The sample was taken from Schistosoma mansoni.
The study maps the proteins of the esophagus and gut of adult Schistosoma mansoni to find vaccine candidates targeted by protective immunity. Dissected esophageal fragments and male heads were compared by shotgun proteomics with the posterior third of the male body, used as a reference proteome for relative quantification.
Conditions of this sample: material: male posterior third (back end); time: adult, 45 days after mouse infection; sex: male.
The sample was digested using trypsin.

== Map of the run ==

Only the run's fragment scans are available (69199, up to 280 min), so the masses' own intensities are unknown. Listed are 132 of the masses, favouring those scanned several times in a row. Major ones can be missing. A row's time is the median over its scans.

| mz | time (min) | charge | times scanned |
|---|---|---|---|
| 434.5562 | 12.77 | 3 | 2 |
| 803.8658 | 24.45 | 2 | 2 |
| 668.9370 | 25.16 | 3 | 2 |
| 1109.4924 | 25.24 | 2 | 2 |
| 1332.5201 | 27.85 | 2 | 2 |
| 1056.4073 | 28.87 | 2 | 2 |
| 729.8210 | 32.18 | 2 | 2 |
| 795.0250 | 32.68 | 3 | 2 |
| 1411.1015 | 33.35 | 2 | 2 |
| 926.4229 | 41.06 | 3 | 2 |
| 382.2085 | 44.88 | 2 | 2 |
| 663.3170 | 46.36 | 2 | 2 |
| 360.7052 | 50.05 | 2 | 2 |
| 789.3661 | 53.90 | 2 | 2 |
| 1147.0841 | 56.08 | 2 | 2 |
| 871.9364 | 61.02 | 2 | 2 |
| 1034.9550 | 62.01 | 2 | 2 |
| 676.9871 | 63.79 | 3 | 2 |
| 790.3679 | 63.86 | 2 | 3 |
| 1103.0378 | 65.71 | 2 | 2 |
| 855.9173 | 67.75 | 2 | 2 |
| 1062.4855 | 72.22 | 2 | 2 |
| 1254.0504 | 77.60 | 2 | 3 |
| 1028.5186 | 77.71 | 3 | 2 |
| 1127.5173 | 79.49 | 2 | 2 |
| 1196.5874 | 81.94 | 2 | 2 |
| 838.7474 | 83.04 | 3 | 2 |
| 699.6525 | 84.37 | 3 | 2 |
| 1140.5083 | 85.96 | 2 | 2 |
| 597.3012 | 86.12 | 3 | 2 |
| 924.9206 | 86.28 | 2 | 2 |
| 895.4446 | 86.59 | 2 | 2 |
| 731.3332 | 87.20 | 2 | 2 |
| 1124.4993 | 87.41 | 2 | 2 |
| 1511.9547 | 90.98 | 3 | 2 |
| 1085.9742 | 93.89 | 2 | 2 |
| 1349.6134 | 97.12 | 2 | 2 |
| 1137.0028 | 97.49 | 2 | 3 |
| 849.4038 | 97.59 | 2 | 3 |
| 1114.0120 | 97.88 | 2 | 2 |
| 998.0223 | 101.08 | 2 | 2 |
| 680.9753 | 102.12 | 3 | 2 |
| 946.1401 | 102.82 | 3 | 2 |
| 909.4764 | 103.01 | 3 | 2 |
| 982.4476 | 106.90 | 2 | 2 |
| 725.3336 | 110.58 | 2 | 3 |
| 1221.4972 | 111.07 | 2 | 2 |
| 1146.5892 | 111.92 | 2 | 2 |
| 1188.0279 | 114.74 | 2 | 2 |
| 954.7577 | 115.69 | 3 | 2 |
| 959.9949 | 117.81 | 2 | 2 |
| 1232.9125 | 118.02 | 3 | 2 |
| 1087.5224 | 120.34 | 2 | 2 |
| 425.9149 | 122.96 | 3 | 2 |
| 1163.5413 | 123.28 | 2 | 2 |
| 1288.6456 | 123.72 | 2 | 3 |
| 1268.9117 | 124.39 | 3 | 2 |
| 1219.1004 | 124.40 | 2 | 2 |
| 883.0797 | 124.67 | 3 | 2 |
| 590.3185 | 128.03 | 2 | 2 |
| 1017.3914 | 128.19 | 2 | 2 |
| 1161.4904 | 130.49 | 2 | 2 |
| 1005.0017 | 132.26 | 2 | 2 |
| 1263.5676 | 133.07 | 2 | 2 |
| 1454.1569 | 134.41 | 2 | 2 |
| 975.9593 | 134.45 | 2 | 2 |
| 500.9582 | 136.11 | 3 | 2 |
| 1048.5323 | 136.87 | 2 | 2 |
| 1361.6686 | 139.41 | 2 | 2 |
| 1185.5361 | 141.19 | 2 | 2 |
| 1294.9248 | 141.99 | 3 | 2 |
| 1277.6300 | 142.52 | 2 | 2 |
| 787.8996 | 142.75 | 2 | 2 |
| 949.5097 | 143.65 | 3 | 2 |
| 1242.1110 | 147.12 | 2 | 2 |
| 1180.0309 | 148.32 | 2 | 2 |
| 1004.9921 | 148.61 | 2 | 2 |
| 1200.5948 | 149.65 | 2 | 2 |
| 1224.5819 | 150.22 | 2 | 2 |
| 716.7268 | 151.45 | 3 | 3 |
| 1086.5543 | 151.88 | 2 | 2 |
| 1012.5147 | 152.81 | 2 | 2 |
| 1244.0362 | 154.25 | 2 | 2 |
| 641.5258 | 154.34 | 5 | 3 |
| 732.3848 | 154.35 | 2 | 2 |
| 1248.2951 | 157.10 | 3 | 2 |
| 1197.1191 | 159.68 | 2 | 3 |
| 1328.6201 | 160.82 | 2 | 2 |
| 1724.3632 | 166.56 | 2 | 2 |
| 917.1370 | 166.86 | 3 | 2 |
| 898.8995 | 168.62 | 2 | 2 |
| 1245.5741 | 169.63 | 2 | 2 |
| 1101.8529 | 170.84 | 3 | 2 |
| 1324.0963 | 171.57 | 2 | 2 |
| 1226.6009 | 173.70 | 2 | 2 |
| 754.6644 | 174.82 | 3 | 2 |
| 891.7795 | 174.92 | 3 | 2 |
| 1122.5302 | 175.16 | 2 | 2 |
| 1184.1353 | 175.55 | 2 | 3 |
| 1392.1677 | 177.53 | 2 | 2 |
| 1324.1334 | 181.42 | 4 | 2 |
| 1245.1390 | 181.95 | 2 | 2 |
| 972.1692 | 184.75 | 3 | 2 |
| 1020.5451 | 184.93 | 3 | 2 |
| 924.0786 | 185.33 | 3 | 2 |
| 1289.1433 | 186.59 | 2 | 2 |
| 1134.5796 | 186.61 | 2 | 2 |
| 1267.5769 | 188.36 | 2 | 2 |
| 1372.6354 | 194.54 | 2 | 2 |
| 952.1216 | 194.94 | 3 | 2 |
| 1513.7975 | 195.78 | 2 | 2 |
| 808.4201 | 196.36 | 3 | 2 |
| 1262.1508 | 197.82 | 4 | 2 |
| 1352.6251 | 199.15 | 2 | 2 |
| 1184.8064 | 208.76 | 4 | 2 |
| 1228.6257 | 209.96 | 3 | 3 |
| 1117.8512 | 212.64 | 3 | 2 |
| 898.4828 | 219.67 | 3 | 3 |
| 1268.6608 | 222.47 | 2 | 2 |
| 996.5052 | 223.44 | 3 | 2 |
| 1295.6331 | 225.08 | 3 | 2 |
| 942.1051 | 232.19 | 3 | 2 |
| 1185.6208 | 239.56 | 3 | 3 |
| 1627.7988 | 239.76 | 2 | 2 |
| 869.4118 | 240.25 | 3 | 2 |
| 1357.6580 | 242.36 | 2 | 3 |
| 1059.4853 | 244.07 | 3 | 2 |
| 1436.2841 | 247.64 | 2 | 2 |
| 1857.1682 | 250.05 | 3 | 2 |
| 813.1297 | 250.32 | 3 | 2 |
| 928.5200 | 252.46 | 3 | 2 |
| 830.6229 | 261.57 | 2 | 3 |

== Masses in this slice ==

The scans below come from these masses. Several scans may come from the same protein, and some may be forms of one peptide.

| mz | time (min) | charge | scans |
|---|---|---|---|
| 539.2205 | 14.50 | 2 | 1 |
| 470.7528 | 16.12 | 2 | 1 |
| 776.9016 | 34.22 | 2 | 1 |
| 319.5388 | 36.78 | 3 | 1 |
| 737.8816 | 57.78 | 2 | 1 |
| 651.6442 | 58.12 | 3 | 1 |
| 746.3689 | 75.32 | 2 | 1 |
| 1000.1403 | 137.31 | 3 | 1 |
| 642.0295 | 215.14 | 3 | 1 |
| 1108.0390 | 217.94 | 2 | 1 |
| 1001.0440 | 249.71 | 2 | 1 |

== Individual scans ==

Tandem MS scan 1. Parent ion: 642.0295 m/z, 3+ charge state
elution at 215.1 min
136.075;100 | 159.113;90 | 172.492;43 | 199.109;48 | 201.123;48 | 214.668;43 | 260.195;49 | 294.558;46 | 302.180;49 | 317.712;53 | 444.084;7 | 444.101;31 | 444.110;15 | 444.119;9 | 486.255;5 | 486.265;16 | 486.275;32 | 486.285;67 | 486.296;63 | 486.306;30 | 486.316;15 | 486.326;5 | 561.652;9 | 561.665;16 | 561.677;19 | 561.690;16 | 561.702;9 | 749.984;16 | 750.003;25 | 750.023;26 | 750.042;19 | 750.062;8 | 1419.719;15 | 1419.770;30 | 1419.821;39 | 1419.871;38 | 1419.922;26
Proposed peptides: unassigned

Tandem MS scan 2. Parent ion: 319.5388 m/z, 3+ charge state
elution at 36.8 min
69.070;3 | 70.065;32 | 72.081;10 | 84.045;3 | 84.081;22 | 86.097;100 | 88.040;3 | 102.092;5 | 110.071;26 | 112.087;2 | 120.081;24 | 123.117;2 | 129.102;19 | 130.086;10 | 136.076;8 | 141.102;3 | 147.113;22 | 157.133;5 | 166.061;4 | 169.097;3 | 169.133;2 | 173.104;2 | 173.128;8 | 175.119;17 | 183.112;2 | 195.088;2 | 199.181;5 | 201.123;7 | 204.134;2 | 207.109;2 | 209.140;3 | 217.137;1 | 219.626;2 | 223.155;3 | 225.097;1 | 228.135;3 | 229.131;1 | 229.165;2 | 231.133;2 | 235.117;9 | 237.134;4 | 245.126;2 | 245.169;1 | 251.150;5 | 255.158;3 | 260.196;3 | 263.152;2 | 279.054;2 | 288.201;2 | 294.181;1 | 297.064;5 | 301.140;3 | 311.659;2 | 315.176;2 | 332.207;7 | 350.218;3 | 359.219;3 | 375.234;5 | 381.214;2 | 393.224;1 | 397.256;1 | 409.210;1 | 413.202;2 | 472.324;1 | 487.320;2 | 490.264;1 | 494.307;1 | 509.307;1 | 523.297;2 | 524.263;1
Proposed peptides:
  HVLLPHLK - 0.99
From: Elongator complex protein 3 (G4M0F5)
Fragment annotation: imm. P 70.07, imm. V 72.08, imm. K-17 84.08, imm. L/I 86.10, imm. H 110.07, y1-18 129.10, y1-17 130.09, y1 147.11, a2 209.14, internal HL-28 223.16, internal PH 235.12, b2 237.13, internal HL 251.15, y2 260.20, b3-18 332.21, b3 350.22, y3 397.26, y4 494.31

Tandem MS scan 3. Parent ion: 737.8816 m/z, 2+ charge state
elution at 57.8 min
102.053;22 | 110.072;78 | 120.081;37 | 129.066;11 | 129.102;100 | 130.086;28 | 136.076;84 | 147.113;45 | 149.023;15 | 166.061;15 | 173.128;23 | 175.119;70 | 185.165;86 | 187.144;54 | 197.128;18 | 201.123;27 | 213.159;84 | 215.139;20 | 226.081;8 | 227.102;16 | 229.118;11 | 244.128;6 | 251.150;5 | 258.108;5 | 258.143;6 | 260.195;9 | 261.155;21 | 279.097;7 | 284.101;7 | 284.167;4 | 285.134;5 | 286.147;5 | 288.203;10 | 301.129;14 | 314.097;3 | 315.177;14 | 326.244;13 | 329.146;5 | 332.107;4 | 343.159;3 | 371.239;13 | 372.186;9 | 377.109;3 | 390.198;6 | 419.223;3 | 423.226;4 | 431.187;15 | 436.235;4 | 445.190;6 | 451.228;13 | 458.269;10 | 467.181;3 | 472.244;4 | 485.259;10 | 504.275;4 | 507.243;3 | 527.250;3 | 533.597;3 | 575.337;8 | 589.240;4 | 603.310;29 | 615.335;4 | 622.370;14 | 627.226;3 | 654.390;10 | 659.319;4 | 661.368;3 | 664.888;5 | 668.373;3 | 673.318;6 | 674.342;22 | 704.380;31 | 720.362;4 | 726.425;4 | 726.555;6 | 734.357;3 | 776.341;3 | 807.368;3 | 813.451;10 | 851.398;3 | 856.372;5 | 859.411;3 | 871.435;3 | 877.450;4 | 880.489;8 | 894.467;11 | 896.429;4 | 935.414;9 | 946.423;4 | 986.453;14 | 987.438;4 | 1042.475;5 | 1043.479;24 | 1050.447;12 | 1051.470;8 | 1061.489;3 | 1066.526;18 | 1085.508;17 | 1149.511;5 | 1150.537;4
Proposed peptides:
  IVIVDNM(ox)AGGVENK - 0.99
From: Desmoplakin SH3 domain-containing protein (A0A5K4F4W9)
Fragment annotation: imm. E 102.05, y1-18 129.10, y1-17 130.09, y1 147.11, a2 185.17, b2 213.16, y2-17 244.13, y2 261.16, b3 326.24, internal VDN 329.15, internal VEN 343.16, y3-18 372.19, internal DNM(ox) 377.11, y3 390.20, y4-17 472.24, y6 603.31, b6 654.39, y7 674.34, y9 935.41, y10-64 986.45, y10 1050.45, y11 1149.51

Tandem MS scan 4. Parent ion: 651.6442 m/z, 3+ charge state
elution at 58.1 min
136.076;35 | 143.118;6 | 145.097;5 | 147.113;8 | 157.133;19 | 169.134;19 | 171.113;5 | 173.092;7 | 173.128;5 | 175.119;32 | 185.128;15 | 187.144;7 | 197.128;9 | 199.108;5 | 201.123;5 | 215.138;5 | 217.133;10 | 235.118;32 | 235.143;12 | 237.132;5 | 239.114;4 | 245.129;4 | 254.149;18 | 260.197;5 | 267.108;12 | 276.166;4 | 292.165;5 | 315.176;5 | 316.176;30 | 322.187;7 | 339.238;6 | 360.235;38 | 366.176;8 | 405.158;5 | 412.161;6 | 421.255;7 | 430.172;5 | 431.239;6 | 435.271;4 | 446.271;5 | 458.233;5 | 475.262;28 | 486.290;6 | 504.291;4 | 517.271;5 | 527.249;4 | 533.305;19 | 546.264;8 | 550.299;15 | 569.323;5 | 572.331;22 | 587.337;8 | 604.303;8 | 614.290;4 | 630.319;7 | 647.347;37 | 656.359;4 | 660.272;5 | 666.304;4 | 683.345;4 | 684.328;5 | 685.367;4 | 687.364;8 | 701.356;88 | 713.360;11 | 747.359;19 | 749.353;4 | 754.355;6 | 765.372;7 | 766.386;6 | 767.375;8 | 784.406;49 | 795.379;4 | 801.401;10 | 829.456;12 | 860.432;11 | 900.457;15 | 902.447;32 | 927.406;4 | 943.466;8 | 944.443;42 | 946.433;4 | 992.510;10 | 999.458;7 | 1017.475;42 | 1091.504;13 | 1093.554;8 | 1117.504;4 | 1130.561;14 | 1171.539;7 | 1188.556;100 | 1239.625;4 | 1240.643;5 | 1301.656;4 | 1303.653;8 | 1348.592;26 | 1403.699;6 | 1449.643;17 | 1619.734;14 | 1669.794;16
Proposed peptides:
  HPVGITC(cam)PFC(cam)HNSGITR - 0.99
From: LITAF domain-containing protein (G4VQL3)
Fragment annotation: y1 175.12, b2 235.12, internal PVG 254.15, y2 276.17, b3-18 316.18, internal C(cam)PF 405.16, y4 446.27, b5 504.29, y5 533.31, y6-17 630.32, y6 647.35, b7-18 747.36, b7 765.37, y7-17 767.38, y7 784.41, y8-17 927.41, y8 944.44, y9 1091.50, y10-17 1171.54, y10 1188.56, y11 1348.59, y12 1449.64, y14 1619.73
Probable second peptide in the scan: ALVHEYFTYKPEDGKR/3 at m/z 651.67, with b2 185.13, y3 360.24, b4 421.26, y4 475.26, b5 550.30, y5 604.30, y6 701.36, b6 713.36, y7 829.46, b7 860.43, y8 992.51, y11 1403.70, y13 1669.79

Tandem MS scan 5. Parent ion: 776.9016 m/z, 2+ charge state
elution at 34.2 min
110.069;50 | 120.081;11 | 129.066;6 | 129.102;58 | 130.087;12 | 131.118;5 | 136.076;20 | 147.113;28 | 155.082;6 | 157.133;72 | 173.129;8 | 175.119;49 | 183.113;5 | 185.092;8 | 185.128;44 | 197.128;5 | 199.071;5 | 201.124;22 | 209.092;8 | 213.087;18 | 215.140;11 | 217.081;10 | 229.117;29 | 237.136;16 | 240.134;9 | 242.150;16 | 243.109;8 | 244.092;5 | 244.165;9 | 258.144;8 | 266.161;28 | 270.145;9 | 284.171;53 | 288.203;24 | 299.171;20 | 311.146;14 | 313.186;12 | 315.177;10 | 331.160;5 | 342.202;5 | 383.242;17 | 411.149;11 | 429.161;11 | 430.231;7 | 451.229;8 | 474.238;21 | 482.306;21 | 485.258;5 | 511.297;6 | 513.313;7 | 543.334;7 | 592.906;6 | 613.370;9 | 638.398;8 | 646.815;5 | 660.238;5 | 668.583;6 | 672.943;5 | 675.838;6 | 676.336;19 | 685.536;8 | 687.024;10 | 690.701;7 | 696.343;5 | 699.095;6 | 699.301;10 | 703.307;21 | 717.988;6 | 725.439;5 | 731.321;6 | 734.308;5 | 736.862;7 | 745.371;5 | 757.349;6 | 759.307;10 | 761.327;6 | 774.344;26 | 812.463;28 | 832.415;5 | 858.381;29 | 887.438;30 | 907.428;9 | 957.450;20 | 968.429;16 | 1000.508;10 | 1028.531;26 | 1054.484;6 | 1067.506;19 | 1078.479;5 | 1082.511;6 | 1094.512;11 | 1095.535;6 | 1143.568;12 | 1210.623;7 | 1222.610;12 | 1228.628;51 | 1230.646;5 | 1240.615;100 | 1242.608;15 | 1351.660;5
Proposed peptides:
  AIQPDSESSGVVVHK - 0.99
From: Mitochondrial import inner membrane translocase subunit TIM44 (A0A3Q0KQU6)
Fragment annotation: imm. H 110.07, y1-18 129.10, y1-17 130.09, y1 147.11, a2 157.13, b2 185.13, y2-18 266.16, y2 284.17, b3 313.19, internal SSGV 331.16, y3 383.24, internal PDSE 429.16, y4 482.31, y6 638.40, y13-18^2 675.84, y8 812.46, y10 1028.53, y11 1143.57, y12-18 1222.61, y12 1240.62, y13-17 1351.66

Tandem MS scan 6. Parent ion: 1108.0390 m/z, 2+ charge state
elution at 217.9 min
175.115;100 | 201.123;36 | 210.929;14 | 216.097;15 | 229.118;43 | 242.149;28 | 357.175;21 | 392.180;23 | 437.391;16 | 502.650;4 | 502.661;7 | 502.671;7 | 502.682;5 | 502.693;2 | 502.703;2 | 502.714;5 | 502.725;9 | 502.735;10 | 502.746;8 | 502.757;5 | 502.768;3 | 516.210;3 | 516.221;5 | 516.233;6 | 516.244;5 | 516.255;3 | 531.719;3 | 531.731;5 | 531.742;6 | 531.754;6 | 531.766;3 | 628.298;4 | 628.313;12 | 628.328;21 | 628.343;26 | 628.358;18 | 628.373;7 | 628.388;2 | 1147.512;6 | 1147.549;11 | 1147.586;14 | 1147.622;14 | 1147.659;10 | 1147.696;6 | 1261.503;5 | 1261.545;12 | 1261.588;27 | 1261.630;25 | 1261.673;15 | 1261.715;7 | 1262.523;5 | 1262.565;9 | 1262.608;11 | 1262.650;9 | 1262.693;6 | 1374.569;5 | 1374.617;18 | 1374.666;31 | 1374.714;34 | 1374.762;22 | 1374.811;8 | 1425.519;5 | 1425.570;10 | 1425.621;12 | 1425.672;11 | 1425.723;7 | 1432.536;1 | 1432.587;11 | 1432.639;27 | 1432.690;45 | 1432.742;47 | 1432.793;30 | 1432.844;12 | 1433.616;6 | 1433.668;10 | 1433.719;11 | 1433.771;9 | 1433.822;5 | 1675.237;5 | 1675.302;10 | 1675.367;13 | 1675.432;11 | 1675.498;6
Proposed peptides: not identified

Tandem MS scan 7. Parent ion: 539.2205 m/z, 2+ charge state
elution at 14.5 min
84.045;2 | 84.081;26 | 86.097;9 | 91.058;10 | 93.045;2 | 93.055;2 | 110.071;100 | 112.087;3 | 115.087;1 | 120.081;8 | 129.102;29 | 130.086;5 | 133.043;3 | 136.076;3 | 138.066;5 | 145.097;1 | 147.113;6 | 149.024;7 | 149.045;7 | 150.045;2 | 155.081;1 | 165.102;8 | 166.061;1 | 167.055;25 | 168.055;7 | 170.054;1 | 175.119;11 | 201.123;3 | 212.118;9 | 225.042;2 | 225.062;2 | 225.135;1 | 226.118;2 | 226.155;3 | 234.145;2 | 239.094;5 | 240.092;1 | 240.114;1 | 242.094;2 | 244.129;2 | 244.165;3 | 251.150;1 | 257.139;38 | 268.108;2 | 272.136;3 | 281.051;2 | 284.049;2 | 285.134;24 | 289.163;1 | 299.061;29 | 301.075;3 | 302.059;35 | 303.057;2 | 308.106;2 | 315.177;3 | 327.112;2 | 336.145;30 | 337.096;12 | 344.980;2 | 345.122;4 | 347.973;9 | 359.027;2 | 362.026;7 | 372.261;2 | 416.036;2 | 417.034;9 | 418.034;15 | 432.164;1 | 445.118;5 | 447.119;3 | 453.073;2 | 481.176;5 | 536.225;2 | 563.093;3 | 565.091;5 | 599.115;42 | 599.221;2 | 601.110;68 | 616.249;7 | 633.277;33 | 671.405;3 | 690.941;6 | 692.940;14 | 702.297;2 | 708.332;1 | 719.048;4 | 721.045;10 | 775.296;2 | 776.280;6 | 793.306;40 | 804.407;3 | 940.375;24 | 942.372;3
Proposed peptides:
  HFC(cam)PSC(cam)NR - 0.99
From: LITAF domain-containing protein (G4VQL3)
Fragment annotation: imm. H 110.07, imm. R-17 112.09, imm. F 120.08, imm. C(cam) 133.04, y1 175.12, a2 257.14, y2-17 272.14, b2 285.13, y2 289.16, internal C(cam)PS-18 327.11, internal C(cam)PS 345.12, y3-17 432.16, y4 536.23, y5-17 616.25, y5 633.28, y6-18 775.30, y6-17 776.28, y6 793.31, y7 940.38

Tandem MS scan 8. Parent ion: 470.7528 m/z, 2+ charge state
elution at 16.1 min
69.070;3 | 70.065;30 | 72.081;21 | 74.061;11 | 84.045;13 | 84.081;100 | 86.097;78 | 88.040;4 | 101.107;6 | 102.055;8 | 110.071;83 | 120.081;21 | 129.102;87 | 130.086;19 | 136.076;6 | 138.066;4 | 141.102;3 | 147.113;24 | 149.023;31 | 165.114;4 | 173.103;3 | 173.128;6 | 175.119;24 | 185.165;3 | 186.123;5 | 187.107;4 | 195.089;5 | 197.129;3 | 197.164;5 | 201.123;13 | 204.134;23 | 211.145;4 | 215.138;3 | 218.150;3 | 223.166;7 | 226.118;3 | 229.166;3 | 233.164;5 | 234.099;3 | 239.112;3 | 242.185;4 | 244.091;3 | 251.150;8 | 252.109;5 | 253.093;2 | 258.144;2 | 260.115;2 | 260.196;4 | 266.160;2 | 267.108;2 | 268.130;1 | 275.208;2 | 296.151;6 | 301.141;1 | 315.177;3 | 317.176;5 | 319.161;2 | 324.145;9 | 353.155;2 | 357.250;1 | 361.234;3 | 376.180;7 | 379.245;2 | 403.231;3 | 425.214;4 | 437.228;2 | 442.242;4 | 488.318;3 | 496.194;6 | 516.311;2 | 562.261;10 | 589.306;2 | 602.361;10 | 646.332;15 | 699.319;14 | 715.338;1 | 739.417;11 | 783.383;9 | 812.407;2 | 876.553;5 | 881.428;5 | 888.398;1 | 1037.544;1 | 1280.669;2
Proposed peptides:
  KLHWGDGK - 0.99
From: Cytochrome c oxidase subunit 6A1, mitochondrial (G4VFB1)
Fragment annotation: imm. K-17 84.08, imm. L/I 86.10, imm. D 88.04, a1 101.11, imm. H 110.07, y1-18 129.10, y1-17 130.09, y1 147.11, y2-18 186.12, y2-17 187.11, y2 204.13, b2 242.19, y3 319.16, b3-18 361.23, y4 376.18, b3 379.25, internal LHW 437.23, internal HWGD 496.19, y5 562.26, y6 699.32, y7 812.41

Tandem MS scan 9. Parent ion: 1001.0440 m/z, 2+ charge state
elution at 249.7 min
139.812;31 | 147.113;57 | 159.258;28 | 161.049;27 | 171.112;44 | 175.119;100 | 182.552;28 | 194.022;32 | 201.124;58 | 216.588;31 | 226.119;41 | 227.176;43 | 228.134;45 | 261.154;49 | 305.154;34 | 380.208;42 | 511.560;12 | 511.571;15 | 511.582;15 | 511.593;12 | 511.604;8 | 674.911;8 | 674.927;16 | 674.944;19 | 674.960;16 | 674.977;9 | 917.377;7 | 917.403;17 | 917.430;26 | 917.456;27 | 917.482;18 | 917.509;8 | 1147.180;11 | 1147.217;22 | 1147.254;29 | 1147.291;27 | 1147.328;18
Proposed peptides: no reliable match

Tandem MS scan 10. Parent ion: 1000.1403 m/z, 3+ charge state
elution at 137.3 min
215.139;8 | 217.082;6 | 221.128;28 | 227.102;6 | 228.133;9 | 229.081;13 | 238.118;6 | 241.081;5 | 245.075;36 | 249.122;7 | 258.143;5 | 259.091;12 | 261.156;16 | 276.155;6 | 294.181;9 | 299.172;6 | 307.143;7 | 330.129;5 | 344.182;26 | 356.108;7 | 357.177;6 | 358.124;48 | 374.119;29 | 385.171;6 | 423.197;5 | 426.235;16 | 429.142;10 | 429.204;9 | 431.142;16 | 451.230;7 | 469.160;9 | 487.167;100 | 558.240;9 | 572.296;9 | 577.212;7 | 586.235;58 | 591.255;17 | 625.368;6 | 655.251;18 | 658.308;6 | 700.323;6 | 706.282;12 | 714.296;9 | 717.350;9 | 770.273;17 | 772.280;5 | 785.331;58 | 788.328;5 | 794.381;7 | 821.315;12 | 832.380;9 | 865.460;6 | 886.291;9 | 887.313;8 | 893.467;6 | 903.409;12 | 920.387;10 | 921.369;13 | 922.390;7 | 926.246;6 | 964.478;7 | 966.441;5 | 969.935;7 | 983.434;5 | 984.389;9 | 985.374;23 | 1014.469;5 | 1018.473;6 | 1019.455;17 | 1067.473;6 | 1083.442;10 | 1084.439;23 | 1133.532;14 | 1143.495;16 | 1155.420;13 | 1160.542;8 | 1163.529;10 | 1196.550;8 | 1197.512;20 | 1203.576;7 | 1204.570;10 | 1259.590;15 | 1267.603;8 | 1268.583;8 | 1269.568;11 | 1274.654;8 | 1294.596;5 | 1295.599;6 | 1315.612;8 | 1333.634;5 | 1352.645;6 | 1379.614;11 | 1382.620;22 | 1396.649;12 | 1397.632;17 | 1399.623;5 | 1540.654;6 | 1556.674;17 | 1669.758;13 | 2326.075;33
Proposed peptides: unidentified

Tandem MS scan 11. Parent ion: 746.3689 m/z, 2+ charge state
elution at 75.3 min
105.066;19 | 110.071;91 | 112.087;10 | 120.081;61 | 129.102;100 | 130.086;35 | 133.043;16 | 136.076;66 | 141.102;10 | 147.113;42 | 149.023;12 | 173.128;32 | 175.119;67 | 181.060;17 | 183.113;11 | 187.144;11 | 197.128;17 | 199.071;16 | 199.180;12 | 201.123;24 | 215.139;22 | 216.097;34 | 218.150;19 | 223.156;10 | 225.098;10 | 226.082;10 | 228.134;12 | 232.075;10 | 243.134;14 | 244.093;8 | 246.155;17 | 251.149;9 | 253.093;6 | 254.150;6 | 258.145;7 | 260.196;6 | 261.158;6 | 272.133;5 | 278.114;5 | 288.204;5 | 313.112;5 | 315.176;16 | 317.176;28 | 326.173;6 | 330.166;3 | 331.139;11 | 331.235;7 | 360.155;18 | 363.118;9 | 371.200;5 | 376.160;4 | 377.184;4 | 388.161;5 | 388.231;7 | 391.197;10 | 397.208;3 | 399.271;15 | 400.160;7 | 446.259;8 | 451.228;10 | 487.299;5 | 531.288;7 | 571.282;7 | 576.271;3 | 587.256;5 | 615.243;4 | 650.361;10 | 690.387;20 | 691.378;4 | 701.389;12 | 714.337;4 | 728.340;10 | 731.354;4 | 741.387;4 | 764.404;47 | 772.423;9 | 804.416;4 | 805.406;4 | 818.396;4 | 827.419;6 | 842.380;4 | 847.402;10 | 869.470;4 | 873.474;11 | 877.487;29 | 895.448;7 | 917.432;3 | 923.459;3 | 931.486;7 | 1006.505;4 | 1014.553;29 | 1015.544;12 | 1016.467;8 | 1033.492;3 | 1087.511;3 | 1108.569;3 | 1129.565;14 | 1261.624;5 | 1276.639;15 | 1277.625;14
Proposed peptides:
  SQFDHLNYVVNR - 0.99
From: Desmoplakin SH3 domain-containing protein (A0A5K4F4W9)
Fragment annotation: imm. H 110.07, imm. R-17 112.09, imm. F 120.08, imm. Y 136.08, y1 175.12, b2-17 199.07, b2 216.10, y2-17 272.13, y3-17 371.20, internal NYV 377.18, y3 388.23, internal LNY 391.20, internal FDH 400.16, y4 487.30, a5 587.26, b5 615.24, y5 650.36, b6 728.34, y6 764.40, b7 842.38, y7 877.49, y8 1014.55, y9 1129.57, y10 1276.64

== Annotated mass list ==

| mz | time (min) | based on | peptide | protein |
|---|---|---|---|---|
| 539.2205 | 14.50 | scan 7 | HFC(cam)PSC(cam)NR | LITAF domain-containing protein (G4VQL3) |
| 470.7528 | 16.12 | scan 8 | KLHWGDGK | Cytochrome c oxidase subunit 6A1, mitochondrial (G4VFB1) |
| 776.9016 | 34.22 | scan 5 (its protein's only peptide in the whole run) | AIQPDSESSGVVVHK | Mitochondrial import inner membrane translocase subunit TIM44 (A0A3Q0KQU6) (rests on one peptide) |
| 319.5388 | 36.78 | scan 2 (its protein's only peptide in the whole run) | HVLLPHLK | Elongator complex protein 3 (G4M0F5) (rests on one peptide) |
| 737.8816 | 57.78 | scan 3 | IVIVDNM(ox)AGGVENK | Desmoplakin SH3 domain-containing protein (A0A5K4F4W9) |
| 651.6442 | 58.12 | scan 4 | HPVGITC(cam)PFC(cam)HNSGITR | LITAF domain-containing protein (G4VQL3) |
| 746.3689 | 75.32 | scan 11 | SQFDHLNYVVNR | Desmoplakin SH3 domain-containing protein (A0A5K4F4W9) |
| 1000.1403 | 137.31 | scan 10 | unknown | - |
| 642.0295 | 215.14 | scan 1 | unknown | - |
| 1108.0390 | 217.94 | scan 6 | unknown | - |
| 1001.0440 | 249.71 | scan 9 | unknown | - |

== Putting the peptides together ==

- Scans 3 and 11: 2 peptides of Desmoplakin SH3 domain-containing protein (A0A5K4F4W9). These scans cover residues 184-195 and 241-254 of its 1120 residues.
- Scans 4 and 7: 2 peptides of LITAF domain-containing protein (G4VQL3). These scans cover residues 65-81 and 121-128 of its 136 residues.